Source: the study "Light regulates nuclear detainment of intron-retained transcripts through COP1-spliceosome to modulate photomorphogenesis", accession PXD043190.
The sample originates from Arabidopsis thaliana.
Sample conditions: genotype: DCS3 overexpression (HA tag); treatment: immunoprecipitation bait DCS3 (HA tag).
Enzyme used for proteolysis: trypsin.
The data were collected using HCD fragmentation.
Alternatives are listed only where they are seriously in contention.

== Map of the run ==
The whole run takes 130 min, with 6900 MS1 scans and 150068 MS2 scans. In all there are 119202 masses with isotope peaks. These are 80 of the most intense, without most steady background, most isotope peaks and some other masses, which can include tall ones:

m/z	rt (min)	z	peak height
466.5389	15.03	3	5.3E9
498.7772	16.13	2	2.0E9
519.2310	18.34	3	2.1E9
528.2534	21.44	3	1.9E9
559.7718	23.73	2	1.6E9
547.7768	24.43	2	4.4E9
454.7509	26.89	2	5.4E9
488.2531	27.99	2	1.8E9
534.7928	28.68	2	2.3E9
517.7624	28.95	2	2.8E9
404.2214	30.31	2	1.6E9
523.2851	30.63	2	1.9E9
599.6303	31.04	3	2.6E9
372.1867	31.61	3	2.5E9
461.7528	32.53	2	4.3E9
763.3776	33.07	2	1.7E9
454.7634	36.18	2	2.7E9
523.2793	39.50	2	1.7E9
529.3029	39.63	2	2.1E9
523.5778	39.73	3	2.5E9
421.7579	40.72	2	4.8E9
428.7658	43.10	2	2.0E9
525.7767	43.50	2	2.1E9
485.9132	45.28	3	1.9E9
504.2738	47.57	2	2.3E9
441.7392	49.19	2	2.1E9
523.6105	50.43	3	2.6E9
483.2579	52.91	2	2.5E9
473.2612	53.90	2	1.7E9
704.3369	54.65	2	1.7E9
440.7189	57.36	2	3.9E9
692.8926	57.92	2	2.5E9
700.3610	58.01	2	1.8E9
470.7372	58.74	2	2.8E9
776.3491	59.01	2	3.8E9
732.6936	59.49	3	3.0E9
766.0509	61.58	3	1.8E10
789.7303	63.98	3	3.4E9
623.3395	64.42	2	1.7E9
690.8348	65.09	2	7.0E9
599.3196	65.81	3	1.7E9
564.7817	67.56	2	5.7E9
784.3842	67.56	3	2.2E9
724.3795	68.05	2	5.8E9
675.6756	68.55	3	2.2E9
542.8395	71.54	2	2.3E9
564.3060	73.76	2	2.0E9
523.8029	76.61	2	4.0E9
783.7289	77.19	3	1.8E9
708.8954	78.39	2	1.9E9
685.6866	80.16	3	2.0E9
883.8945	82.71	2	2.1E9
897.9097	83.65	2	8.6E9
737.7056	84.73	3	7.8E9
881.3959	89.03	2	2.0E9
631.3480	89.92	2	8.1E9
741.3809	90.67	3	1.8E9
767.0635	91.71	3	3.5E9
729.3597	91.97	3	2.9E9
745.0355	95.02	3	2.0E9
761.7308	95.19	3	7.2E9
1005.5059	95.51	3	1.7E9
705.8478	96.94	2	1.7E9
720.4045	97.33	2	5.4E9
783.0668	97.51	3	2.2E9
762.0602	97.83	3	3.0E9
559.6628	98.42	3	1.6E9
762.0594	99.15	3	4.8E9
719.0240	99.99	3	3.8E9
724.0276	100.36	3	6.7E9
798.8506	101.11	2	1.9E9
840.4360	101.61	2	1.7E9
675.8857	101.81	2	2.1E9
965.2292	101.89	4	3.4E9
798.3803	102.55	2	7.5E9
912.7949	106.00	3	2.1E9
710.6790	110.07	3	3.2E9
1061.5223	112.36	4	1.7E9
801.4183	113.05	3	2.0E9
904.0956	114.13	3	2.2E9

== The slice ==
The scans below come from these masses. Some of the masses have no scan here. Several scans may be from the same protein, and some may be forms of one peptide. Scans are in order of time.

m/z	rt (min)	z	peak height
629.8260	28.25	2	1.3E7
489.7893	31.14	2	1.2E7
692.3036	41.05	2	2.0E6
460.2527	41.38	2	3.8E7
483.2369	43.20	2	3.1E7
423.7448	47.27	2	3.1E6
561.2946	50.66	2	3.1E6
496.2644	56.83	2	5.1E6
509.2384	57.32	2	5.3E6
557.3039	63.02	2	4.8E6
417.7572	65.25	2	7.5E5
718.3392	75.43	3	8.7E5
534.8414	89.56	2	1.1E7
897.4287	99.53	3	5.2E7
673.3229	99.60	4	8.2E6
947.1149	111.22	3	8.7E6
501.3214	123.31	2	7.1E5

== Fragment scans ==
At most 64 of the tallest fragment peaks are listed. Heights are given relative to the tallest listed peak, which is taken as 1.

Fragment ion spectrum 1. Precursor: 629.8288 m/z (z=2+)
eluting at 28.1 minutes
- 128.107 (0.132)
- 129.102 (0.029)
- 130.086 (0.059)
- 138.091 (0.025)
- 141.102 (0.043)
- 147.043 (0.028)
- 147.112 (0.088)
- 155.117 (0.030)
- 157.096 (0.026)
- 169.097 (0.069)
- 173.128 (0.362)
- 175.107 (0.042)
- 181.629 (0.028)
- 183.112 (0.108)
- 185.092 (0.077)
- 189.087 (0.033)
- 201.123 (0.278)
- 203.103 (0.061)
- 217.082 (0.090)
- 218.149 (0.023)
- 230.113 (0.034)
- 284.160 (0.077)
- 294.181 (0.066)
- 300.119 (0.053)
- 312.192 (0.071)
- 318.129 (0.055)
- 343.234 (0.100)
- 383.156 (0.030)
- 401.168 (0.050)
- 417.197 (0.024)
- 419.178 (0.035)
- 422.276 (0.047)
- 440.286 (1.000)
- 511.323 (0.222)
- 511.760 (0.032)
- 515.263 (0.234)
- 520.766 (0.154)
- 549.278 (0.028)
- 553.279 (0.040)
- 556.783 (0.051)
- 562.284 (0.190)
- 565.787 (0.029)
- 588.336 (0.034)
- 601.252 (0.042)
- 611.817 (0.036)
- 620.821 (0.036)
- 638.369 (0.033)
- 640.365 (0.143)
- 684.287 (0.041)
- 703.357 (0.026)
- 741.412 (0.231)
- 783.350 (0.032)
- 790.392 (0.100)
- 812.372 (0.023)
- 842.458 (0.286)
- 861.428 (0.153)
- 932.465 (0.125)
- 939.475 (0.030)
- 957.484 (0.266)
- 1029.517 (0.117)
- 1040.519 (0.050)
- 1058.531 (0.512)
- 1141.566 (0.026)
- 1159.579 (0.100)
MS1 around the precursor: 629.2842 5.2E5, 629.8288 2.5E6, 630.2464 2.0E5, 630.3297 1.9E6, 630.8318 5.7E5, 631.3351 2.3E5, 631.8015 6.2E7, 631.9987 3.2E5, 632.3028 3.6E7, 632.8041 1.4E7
Match: VTTDTTEAPPVK (prob. 99%)
From: Ferredoxin--NADP reductase, leaf isozyme 1, chloroplastic (LFNR1, Q9FKW6)
Annotation: 440.286 (y4); 1058.531 (y10); 173.128 (a2); 842.458 (y8); 201.123 (b2); 957.484 (y9); 741.412 (y7); 511.323 (y5); 520.766 (y10-H2O++); 640.365 (y6); 183.112 (b2-H2O); 1159.579 (y11); 343.234 (y3); 217.082 (int(TD)); 147.112 (y1); 185.092 (int(TT-H2O)); 284.160 (b3-H2O); 169.097 (int(AP)); 294.181 (int(PPV)); 203.103 (int(TT)); 130.086 (y1-NH3); 318.129 (int(TTD)); 300.119 (int(TTD-H2O)); 1040.519 (y10-H2O); 422.276 (y4-H2O); 141.102 (int(AP-CO)); 175.107 (int(TT-CO)); 620.821 (parent-H2O++); 419.178 (int(TTDT)); 189.087 (int(TD-CO)); 939.475 (y9-H2O); 129.102 (y1-H2O); 1141.566 (y11-H2O); 417.197 (b4)

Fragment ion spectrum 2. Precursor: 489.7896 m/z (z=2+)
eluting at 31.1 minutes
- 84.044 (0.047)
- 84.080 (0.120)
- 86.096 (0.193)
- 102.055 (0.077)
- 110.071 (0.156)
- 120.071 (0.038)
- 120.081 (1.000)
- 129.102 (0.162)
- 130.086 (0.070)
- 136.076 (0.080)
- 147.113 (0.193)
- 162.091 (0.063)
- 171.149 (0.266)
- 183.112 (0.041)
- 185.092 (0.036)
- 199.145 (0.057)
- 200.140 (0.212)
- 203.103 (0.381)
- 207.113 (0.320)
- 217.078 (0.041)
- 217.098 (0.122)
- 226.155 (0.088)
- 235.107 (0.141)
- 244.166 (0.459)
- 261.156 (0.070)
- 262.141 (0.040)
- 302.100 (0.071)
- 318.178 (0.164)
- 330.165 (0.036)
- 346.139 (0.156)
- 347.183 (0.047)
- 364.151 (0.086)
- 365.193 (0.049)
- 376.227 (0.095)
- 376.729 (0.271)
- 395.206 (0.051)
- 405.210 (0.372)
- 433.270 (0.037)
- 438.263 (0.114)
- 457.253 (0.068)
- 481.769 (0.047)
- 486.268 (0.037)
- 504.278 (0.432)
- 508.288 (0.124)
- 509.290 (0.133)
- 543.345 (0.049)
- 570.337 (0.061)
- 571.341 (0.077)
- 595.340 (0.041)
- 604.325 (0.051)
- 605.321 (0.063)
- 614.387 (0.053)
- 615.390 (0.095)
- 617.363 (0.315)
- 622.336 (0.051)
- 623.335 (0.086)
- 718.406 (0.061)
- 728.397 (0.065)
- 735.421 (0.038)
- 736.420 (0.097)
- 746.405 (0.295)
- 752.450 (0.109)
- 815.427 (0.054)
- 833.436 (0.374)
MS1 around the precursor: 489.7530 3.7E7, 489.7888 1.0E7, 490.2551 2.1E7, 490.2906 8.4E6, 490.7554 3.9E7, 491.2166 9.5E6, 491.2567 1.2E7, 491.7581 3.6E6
Match: no confident match
Some peaks fit a peptide that may have been co-isolated: FSEIVSGGGK (2+, m/z 490.76): 147.113 (y1); 235.107 (b2); 261.156 (y3); 318.178 (y4); 364.151 (b3); 405.210 (y5); 504.278 (y6); 617.363 (y7); 746.405 (y8); 833.436 (y9)

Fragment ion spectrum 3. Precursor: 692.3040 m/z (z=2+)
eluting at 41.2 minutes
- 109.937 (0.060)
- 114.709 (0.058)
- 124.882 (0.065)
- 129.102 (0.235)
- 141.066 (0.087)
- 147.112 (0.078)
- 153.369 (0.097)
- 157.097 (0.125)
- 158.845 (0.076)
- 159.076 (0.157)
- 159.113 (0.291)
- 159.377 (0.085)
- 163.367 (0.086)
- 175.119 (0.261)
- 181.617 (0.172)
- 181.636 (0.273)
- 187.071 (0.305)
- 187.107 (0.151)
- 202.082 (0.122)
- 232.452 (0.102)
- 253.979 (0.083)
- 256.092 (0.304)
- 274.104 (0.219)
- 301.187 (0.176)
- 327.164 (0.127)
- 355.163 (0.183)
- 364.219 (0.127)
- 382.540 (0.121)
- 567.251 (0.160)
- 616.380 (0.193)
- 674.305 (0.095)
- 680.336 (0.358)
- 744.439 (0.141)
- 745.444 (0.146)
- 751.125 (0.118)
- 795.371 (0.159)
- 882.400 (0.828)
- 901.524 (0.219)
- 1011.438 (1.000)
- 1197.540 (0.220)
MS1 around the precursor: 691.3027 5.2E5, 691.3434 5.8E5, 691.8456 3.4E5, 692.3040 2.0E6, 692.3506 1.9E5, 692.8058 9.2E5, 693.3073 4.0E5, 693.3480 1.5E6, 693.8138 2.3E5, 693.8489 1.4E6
Match: GESVESDINYDR (prob. 99%)
From: AAA+ ATPase domain-containing protein (At5g53540, A0A654GAV3)
Annotation: 1011.438 (y8); 882.400 (y7); 680.336 (y5); 187.071 (b2); 256.092 (b3-H2O); 159.113 (int(SV-CO)); 175.119 (y1); 1197.540 (y10); 274.104 (b3); 355.163 (b4-H2O); 567.251 (y4); 795.371 (y6); 159.076 (a2); 187.107 (int(SV))

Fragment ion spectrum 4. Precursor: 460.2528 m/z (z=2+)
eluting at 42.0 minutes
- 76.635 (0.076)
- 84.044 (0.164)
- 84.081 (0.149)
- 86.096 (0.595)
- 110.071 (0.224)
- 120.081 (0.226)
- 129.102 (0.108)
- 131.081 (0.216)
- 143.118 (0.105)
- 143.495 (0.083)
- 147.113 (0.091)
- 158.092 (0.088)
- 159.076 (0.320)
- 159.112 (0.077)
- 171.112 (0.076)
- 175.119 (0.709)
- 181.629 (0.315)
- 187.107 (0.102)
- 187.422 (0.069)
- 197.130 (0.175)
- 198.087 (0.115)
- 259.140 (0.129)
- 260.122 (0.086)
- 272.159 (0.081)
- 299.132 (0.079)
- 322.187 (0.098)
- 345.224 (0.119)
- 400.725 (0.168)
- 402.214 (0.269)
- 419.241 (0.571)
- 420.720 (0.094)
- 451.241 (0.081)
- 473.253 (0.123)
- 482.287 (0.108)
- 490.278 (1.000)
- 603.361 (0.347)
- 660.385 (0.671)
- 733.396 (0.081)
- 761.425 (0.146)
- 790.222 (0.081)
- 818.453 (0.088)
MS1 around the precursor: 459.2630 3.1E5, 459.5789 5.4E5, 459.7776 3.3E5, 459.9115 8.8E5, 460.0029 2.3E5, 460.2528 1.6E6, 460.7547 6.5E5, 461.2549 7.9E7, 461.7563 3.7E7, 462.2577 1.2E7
Match: TGTGIAPFR (prob. 99%)
From: Ferredoxin--NADP reductase, leaf isozyme 1, chloroplastic (LFNR1, Q9FKW6) (or a close relative)
Annotation: 490.278 (y4); 175.119 (y1); 660.385 (y6); 86.096 (imm. L/I); 419.241 (y3); 603.361 (y5); 159.076 (b2); 402.214 (y3-NH3); 120.081 (imm. F); 131.081 (a2); 400.725 (y8-H2O++); 761.425 (y7); 473.253 (y4-NH3); 143.118 (int(GI-CO)); 322.187 (y2); 818.453 (y8); 158.092 (y1-NH3); 260.122 (b3); 272.159 (int(TGI)); 299.132 (b4-H2O); 171.112 (int(GI))

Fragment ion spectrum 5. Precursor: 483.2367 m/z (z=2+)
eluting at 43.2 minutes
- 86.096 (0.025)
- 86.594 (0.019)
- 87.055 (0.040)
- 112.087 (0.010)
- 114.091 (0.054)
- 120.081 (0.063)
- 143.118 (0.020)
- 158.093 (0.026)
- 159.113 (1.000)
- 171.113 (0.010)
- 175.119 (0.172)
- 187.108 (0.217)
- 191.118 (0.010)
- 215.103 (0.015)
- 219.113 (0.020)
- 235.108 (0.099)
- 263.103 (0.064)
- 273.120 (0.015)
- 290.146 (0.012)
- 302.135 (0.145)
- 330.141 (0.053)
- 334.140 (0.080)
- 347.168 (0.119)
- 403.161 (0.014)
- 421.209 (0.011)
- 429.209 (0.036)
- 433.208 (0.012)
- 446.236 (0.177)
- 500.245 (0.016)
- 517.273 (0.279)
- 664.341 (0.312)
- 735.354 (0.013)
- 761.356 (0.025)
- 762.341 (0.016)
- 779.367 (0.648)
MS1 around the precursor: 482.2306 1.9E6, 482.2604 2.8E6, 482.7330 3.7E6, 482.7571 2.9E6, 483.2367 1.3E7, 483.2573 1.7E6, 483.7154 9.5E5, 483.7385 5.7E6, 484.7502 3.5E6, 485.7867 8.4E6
Match: SVDFAVGDR (prob. 99%)
From: Eukaryotic translation initiation factor 3 subunit I (TIF3I1, Q38884)
Annotation: 159.113 (a2); 779.367 (y7); 664.341 (y6); 517.273 (y5); 187.108 (b2); 446.236 (y4); 175.119 (y1); 302.135 (b3); 347.168 (y3); 235.108 (int(DF-CO)); 334.140 (int(DFA)); 263.103 (int(DF)); 120.081 (imm. F); 330.141 (y3-NH3); 429.209 (y4-NH3); 158.093 (y1-NH3); 761.356 (y7-H2O); 219.113 (int(FA)); 143.118 (int(AV-CO)); 500.245 (y5-NH3); 762.341 (y7-NH3); 215.103 (int(VD)); 273.120 (y2-NH3); 290.146 (y2); 433.208 (int(VDFA)); 191.118 (int(FA-CO)); 112.087 (imm. R-NH3); 171.113 (int(AV))

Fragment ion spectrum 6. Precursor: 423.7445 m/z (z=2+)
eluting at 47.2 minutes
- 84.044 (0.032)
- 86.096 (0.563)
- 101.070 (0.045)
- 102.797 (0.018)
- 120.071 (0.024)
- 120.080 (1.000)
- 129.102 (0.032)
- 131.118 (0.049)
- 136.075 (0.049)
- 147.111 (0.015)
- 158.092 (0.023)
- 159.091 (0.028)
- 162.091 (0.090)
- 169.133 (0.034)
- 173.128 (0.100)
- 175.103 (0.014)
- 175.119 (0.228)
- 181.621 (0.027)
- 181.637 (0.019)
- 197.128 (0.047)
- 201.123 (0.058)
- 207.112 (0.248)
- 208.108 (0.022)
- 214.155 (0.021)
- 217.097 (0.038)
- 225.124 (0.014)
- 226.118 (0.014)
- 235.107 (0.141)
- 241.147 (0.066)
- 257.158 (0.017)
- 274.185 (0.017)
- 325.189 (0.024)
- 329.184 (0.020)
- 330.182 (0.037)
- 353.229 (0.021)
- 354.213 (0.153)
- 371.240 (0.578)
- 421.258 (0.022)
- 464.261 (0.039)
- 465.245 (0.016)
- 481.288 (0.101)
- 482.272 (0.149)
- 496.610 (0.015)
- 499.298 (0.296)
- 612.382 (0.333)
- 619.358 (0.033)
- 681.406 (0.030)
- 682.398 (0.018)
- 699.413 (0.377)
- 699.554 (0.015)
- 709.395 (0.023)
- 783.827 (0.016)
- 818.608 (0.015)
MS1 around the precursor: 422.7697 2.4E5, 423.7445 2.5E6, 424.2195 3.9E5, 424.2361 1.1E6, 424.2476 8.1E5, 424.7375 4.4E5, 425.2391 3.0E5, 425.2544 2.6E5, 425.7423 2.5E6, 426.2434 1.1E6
Match: FSIQPVR (prob. 99%)
From: Protein PIR (PIR, Q5S2C3)
Annotation: 120.080 (imm. F); 371.240 (y3); 86.096 (imm. L/I); 699.413 (y6); 612.382 (y5); 499.298 (y4); 207.112 (a2); 175.119 (y1); 354.213 (y3-NH3); 482.272 (y4-NH3); 235.107 (b2); 481.288 (y4-H2O); 173.128 (int(SI-CO)); 201.123 (int(SI)); 197.128 (int(PV)); 101.070 (imm. Q); 217.097 (b2-H2O); 330.182 (b3-H2O); 169.133 (int(PV-CO)); 84.044 (imm. Q-NH3); 681.406 (y6-H2O); 325.189 (int(QPV)); 158.092 (y1-NH3); 353.229 (y3-H2O); 329.184 (int(SIQ)); 257.158 (y2-NH3); 274.185 (y2); 226.118 (int(QP))

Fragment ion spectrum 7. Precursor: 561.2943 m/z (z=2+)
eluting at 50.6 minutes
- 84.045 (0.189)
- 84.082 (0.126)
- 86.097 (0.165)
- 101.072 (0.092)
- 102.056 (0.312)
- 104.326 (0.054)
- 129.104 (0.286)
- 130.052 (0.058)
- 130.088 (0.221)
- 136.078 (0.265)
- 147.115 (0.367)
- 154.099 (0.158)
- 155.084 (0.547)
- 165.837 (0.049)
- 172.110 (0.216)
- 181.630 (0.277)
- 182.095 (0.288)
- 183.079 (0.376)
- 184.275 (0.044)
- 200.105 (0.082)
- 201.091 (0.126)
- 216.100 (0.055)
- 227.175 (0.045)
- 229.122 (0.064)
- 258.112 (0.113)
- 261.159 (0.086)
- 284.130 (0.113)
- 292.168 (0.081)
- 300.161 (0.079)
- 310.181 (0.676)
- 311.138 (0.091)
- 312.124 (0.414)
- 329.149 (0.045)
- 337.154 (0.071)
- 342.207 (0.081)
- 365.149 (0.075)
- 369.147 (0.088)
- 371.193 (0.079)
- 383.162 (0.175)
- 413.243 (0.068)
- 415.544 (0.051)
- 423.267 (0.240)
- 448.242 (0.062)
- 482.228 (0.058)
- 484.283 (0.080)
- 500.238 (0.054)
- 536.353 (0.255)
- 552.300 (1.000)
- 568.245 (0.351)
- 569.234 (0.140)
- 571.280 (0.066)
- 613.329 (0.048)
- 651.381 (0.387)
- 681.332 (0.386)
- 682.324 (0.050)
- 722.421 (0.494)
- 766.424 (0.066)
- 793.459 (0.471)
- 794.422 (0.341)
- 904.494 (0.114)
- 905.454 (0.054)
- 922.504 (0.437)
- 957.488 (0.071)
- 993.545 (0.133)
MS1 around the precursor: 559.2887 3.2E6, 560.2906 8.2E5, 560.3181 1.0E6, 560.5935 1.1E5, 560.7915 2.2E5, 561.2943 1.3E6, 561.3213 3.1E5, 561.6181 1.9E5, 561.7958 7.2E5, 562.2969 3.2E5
Match: QAEAADLLYK (prob. 99%)
From: Protein PIR (PIR, Q5S2C3)
Annotation: 552.300 (parent-H2O++); 310.181 (y2); 722.421 (y6); 793.459 (y7); 922.504 (y8); 312.124 (b3-NH3); 651.381 (y5); 681.332 (b7-H2O); 183.079 (b2-NH3); 147.115 (y1); 568.245 (b6-H2O); 794.422 (b8-H2O); 102.056 (imm. E); 182.095 (b2-H2O); 129.104 (y1-H2O); 136.078 (imm. Y); 536.353 (y4); 423.267 (y3); 130.088 (y1-NH3); 172.110 (a2); 84.045 (imm. E-H2O); 383.162 (b4-NH3); 86.097 (imm. L/I); 569.234 (b6-NH3); 993.545 (y9); 84.082 (imm. K-NH3); 201.091 (int(AE)); 904.494 (y8-H2O); 258.112 (int(AAD)); 101.072 (a1); 311.138 (b3-H2O); 200.105 (b2); 342.207 (int(DLL)); 292.168 (y2-H2O); 300.161 (int(ADL)); 957.488 (b9-H2O); 413.243 (int(ADLL)); 229.122 (int(DL)); 329.149 (b3)

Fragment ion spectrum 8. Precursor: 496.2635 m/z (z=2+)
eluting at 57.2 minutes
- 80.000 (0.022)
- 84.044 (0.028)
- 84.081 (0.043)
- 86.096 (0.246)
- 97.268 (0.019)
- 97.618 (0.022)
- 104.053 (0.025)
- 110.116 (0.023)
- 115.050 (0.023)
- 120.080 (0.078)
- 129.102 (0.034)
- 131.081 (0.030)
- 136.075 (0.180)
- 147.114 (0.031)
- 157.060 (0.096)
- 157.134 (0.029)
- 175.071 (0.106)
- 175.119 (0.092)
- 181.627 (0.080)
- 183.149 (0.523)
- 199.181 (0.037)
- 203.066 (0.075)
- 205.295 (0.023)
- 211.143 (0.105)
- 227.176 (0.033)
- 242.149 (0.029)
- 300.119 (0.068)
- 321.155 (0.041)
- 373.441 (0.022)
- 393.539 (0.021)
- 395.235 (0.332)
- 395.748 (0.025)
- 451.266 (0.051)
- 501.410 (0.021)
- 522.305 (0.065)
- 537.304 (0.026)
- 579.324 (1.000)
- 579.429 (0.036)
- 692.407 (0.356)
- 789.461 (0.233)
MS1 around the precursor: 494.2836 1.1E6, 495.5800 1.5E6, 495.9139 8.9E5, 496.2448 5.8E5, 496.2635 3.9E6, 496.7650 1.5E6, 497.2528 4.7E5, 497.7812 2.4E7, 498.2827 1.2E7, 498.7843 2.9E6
Match: SDPIGALYR (prob. 99%)
From: Protodermal factor 1 (PDF1, Q9S728)
Annotation: 579.324 (y5); 183.149 (int(PI-CO)); 692.407 (y6); 395.235 (y7++); 86.096 (imm. L/I); 789.461 (y7); 136.075 (imm. Y); 175.071 (a2); 211.143 (int(PI)); 175.119 (y1); 203.066 (b2); 300.119 (b3); 522.305 (y4); 451.266 (y3); 321.155 (y2-NH3); 242.149 (int(IGA))

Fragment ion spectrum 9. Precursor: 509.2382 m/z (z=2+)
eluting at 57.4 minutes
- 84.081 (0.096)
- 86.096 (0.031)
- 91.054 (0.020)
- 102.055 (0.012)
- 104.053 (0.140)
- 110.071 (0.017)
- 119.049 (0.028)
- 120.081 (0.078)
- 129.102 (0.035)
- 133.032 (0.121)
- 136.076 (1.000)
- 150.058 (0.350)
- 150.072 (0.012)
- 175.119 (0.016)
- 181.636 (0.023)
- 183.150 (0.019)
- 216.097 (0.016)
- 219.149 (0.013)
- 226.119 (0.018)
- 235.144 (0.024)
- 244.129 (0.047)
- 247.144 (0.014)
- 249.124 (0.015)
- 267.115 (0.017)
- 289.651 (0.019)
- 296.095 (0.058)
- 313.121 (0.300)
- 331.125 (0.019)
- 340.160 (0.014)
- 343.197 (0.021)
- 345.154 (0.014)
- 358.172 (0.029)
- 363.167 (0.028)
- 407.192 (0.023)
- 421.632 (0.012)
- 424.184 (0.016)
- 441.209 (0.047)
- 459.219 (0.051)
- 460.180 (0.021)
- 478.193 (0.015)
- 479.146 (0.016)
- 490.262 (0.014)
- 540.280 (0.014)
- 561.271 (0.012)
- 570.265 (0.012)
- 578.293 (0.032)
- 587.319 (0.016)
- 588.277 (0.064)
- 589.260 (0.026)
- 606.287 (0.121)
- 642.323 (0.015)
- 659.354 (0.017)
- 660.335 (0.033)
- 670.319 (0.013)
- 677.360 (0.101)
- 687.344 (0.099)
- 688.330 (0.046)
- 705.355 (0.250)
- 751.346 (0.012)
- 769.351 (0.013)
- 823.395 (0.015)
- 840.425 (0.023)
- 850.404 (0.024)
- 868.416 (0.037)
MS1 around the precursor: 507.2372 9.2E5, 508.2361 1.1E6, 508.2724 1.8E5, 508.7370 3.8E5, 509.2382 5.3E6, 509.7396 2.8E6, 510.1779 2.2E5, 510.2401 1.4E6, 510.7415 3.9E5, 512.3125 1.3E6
Match: KDNTFVYM (prob. 99%)
From: Ferredoxin--NADP reductase, leaf isozyme 1, chloroplastic (LFNR1, Q9FKW6) (or a close relative)
Annotation: 136.076 (imm. Y); 150.058 (y1); 313.121 (y2); 705.355 (b6); 104.053 (imm. M); 606.287 (b5); 677.360 (a6); 687.344 (b6-H2O); 84.081 (imm. K-NH3); 120.081 (imm. F); 588.277 (b5-H2O); 459.219 (b4); 441.209 (b4-H2O); 244.129 (b2); 688.330 (b6-NH3); 868.416 (b7); 578.293 (a5); 358.172 (b3); 363.167 (int(NTF)); 589.260 (b5-NH3); 850.404 (b7-H2O); 840.425 (a7); 331.125 (int(DNT)); 226.119 (b2-H2O); 216.097 (int(NT)); 249.124 (int(TF)); 478.193 (int(DNTF)); 247.144 (int(FV)); 340.160 (b3-H2O); 345.154 (int(NTF-H2O)); 219.149 (int(FV-CO))

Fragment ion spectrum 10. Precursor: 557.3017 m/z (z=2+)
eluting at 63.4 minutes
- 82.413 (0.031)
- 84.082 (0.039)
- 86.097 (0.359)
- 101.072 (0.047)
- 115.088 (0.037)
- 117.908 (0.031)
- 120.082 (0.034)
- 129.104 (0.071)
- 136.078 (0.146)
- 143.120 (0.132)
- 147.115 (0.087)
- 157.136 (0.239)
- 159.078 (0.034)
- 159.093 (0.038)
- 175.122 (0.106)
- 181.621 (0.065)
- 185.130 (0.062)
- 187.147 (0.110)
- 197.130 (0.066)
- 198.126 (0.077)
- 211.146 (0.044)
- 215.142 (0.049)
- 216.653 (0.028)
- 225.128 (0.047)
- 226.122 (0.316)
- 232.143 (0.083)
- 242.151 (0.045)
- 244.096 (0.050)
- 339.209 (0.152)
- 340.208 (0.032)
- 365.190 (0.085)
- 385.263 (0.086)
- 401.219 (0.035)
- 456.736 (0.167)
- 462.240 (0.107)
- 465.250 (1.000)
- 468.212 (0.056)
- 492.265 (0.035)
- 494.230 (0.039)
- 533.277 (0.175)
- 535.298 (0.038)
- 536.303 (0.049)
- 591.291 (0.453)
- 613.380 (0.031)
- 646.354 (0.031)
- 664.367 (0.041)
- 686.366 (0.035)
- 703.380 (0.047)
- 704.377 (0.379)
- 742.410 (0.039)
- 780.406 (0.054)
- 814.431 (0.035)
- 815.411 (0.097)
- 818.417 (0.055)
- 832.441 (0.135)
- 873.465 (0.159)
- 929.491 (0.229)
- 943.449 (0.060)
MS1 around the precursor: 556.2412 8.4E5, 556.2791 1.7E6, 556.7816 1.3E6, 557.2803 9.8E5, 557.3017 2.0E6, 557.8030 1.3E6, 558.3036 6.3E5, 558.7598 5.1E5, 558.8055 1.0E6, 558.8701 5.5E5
Match: ALPQLPESMK (prob. 95%)
From: Protein PIR (PIR, Q5S2C3)
Annotation: 465.250 (y8++); 591.291 (y5); 704.377 (y6); 86.097 (imm. L/I); 226.122 (int(PQ)); 157.136 (a2); 929.491 (y8); 456.736 (y8-NH3++); 339.209 (int(LPQ)); 832.441 (y7); 815.411 (y7-NH3); 147.115 (y1); 365.190 (y3); 198.126 (int(PQ-CO)); 129.104 (y1-H2O); 185.130 (b2); 101.072 (imm. Q); 242.151 (int(QL)); 211.146 (int(LP)); 84.082 (imm. K-NH3); 494.230 (y4); 814.431 (y7-H2O); 686.366 (y6-H2O)

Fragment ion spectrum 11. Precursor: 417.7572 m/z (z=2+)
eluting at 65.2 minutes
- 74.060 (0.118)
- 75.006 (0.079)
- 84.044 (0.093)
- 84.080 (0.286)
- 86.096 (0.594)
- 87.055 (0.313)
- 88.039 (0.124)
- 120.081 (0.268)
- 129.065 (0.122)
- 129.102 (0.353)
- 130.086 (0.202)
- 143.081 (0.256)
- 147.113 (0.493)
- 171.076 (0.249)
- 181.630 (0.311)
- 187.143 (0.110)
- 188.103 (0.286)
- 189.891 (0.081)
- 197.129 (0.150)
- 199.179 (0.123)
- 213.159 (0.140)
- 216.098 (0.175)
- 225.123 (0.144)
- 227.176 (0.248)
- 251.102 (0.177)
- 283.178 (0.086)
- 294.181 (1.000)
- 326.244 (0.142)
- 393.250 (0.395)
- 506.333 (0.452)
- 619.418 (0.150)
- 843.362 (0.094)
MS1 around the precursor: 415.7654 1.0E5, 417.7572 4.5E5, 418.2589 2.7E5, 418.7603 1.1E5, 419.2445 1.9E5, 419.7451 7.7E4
Match: NTLLVFK (prob. 90%)
From: Inner membrane protein ALBINO3, chloroplastic (ALB3, Q8LBP4)
Annotation: 294.181 (y2); 86.096 (imm. L/I); 147.113 (y1); 506.333 (y4); 393.250 (y3); 129.102 (y1-H2O); 87.055 (a1); 84.080 (imm. K-NH3); 188.103 (a2); 120.081 (imm. F); 227.176 (int(LL)); 130.086 (y1-NH3); 216.098 (b2); 619.418 (y5); 326.244 (int(LLV)); 213.159 (int(LV)); 199.179 (int(LL-CO)); 74.060 (imm. T)

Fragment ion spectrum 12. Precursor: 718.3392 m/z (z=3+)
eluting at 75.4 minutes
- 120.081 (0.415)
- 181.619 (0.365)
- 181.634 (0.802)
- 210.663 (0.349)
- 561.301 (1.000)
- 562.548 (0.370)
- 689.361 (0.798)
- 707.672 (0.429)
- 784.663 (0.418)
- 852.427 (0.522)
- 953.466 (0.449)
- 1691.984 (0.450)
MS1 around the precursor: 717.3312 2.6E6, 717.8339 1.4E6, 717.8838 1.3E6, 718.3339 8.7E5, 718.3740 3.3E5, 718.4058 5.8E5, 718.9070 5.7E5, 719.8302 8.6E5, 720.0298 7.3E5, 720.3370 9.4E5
Match: SPVQQHDFNFTYQLESGR (prob. 60%)
From: Probable protein phosphatase 2C 55 (At4g16580, Q9SUK9), if the peptide is right
Annotation: 561.301 (y5); 689.361 (y6); 852.427 (y7); 953.466 (y8); 120.081 (imm. F)

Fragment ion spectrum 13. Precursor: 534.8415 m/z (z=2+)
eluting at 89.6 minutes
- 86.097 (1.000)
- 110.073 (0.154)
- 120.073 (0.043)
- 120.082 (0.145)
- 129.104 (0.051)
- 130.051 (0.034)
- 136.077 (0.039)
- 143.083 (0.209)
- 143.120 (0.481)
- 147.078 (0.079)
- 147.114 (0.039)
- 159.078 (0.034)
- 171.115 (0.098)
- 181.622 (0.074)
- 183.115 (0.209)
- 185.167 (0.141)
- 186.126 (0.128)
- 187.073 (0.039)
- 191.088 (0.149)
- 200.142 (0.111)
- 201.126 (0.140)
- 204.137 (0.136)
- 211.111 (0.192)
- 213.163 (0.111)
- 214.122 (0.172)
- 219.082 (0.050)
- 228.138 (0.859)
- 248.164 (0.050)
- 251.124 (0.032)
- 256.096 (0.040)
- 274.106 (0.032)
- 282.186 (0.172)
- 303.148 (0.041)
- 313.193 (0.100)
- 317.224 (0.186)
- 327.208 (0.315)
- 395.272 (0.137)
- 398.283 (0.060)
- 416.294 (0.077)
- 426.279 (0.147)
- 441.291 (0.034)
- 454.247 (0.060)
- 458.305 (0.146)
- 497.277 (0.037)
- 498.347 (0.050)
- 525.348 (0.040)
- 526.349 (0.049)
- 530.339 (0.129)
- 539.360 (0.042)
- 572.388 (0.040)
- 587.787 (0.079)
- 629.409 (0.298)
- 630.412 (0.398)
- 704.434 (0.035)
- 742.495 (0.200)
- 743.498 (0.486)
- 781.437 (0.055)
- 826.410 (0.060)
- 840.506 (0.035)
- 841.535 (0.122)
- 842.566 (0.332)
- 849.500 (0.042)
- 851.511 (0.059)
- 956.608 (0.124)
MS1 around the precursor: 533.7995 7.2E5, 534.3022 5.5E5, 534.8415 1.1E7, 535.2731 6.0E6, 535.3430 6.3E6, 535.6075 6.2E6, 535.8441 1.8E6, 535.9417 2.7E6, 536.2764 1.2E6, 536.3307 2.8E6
Match: no reliable match

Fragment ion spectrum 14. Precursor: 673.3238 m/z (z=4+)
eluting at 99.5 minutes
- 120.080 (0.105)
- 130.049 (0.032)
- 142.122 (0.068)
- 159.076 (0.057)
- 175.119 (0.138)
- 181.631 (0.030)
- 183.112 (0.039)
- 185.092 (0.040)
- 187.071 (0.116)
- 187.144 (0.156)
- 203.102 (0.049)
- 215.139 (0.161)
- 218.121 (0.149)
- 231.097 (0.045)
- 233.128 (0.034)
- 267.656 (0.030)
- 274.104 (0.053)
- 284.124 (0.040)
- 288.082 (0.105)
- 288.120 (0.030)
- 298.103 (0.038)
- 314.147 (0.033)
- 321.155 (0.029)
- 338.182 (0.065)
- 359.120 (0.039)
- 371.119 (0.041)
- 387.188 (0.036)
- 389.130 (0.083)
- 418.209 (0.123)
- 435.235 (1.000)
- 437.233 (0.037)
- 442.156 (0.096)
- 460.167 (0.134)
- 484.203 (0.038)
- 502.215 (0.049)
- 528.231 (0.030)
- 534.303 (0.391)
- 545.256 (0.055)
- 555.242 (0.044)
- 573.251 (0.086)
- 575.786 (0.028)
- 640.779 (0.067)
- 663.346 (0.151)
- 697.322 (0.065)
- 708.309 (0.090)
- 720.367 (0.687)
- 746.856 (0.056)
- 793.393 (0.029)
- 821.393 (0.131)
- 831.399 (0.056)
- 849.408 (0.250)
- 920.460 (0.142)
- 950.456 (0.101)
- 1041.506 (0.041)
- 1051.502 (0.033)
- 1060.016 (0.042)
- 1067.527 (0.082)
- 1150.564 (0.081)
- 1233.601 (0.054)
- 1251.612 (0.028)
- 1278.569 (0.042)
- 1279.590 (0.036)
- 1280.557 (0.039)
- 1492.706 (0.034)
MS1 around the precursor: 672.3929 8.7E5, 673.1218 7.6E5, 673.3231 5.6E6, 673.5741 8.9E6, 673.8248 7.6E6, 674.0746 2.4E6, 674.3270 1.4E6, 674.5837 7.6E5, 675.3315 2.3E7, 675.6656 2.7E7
Match: ITGDDAPGETWHIVFTTEGEVPYR (prob. 99%)
From: Ferredoxin--NADP reductase, leaf isozyme 1, chloroplastic (LFNR1, Q9FKW6)
Annotation: 435.235 (y3); 720.367 (y6); 534.303 (y4); 849.408 (y7); 215.139 (b2); 187.144 (a2); 663.346 (y5); 218.121 (y3++); 175.119 (y1); 418.209 (y3-NH3); 187.071 (int(DA)); 120.080 (imm. F); 288.082 (int(GDD)); 950.456 (y8); 708.309 (int(PGETWH)); 573.251 (b6); 389.130 (int(TGDD)); 640.779 (b12++); 338.182 (y2); 697.322 (b13++); 159.076 (int(TG)); 831.399 (y7-H2O); 746.856 (b14++); 545.256 (a6); 274.104 (int(TGD)); 502.215 (b5); 203.102 (int(TT)); 231.097 (int(ET)); 555.242 (b6-H2O); 284.124 (int(DAP)); 185.092 (int(TT-H2O)); 1280.557 (b12); 359.120 (int(GDDA)); 484.203 (b5-H2O); 387.188 (b4); 1492.706 (b14); 1051.502 (y9); 288.120 (int(GET)); 267.656 (y4++); 321.155 (y2-NH3)

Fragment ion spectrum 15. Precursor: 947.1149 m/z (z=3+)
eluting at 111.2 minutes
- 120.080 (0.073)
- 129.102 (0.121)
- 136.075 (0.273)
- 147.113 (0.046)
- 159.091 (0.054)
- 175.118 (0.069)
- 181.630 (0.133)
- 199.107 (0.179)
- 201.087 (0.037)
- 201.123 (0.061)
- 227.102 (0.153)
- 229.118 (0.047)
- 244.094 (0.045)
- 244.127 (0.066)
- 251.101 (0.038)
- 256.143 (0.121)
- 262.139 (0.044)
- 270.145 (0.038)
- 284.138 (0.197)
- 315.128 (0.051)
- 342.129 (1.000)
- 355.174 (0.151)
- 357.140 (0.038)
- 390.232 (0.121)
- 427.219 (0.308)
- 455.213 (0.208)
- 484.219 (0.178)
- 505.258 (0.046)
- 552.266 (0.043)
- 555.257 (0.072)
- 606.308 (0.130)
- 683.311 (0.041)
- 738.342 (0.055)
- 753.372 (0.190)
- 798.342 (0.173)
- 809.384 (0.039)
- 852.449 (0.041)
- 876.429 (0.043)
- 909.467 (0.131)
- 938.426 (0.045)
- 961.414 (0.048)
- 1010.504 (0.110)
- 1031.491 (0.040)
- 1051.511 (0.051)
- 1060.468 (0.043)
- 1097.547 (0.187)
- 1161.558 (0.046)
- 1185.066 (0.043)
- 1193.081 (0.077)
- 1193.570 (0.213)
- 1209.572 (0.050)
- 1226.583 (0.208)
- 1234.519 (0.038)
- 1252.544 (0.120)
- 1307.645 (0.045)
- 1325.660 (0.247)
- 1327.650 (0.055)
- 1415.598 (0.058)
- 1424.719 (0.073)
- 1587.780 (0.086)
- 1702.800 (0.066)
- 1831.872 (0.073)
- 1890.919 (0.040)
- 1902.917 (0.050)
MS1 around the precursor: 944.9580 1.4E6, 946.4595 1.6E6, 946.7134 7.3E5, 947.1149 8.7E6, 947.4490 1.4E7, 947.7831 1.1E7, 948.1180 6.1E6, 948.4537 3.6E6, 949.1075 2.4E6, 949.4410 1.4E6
Match: PEDIPWAEAGADYVVESTGVFTDKDK (prob. 99%)
From: Glyceraldehyde-3-phosphate dehydrogenase GAPC1, cytosolic (GAPC1, P25858)
Annotation: 342.129 (b3); 427.219 (a4); 136.075 (imm. Y); 1325.660 (y12); 1226.583 (y11); 455.213 (b4); 284.138 (int(PW)); 753.372 (y6); 1097.547 (y10); 199.107 (a2); 484.219 (int(PWAE)); 227.102 (b2); 355.174 (int(PWA)); 909.467 (y8); 606.308 (y5); 129.102 (y1-H2O); 256.143 (int(PW-CO)); 390.232 (y3); 1252.544 (b12); 1010.504 (y9); 1587.780 (y14); 1193.081 (y22++); 120.080 (imm. F); 1424.719 (y13); 555.257 (int(PWAEA)); 1702.800 (y15); 244.127 (y2-H2O); 201.123 (int(DI-CO)); 1415.598 (b13); 738.342 (b6); 159.091 (imm. W); 315.128 (int(AGAD)); 1051.511 (y20++); 1209.572 (y11-NH3); 229.118 (int(DI)); 505.258 (y4); 147.113 (y1); 244.094 (int(GAD)); 1307.645 (y12-H2O); 938.426 (b8); 262.139 (y2); 552.266 (b5); 852.449 (y7); 809.384 (b7); 1234.519 (b12-H2O); 201.087 (int(AE))

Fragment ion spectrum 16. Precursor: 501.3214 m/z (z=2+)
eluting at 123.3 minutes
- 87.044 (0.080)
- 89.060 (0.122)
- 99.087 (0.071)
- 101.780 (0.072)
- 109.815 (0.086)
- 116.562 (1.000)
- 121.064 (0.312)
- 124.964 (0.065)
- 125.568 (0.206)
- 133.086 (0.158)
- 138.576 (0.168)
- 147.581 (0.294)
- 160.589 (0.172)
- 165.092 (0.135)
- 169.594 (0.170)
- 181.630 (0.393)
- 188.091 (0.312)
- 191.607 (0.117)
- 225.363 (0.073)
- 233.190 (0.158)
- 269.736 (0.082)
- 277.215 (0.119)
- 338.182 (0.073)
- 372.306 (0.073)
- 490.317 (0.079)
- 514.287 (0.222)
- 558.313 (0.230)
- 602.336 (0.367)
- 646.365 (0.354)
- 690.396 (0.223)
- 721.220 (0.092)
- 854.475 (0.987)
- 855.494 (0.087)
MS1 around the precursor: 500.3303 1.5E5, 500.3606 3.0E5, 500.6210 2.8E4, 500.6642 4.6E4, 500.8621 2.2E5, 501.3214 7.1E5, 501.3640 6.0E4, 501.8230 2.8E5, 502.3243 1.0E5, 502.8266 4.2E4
Match: no confident match

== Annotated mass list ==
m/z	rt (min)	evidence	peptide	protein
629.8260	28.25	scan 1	VTTDTTEAPPVK	LFNR1
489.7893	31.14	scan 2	no label	-
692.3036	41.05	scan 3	GESVESDINYDR	AAA+ ATPase domain-containing protein (A0A654GAV3)
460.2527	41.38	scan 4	TGTGIAPFR	LFNR1 (or a close relative)
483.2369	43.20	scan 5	SVDFAVGDR	TIF3I1
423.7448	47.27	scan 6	FSIQPVR	PIR
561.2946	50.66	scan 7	QAEAADLLYK	PIR
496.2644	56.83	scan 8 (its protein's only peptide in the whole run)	SDPIGALYR	PDF1 (rests on one peptide)
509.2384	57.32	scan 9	KDNTFVYM	LFNR1 (or a close relative)
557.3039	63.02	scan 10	ALPQLPESMK	PIR
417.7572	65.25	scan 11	NTLLVFK	ALB3
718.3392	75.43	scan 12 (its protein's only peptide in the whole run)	SPVQQHDFNFTYQLESGR (uncertain)	At4g16580, if the peptide is right (rests on one peptide)
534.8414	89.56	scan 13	no label	-
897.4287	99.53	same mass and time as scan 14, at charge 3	ITGDDAPGETWHIVFTTEGEVPYR	LFNR1
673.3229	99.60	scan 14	ITGDDAPGETWHIVFTTEGEVPYR	LFNR1
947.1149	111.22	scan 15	PEDIPWAEAGADYVVESTGVFTDKDK	GAPC1
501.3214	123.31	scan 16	no label	-

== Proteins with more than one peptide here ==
- Scans 1, 4, 9 and 14: 4 peptides of Ferredoxin--NADP reductase, leaf isozyme 1, chloroplastic (LFNR1, Q9FKW6). These scans cover residues 50-61, 94-117, 216-224 and 310-317 of its 360 residues. 2 of the peptides could also come from a close relative.
- Scans 6, 7 and 10: 3 peptides of Protein PIR (PIR, Q5S2C3). These scans cover residues 87-96, 748-754 and 1085-1094 of its 1282 residues.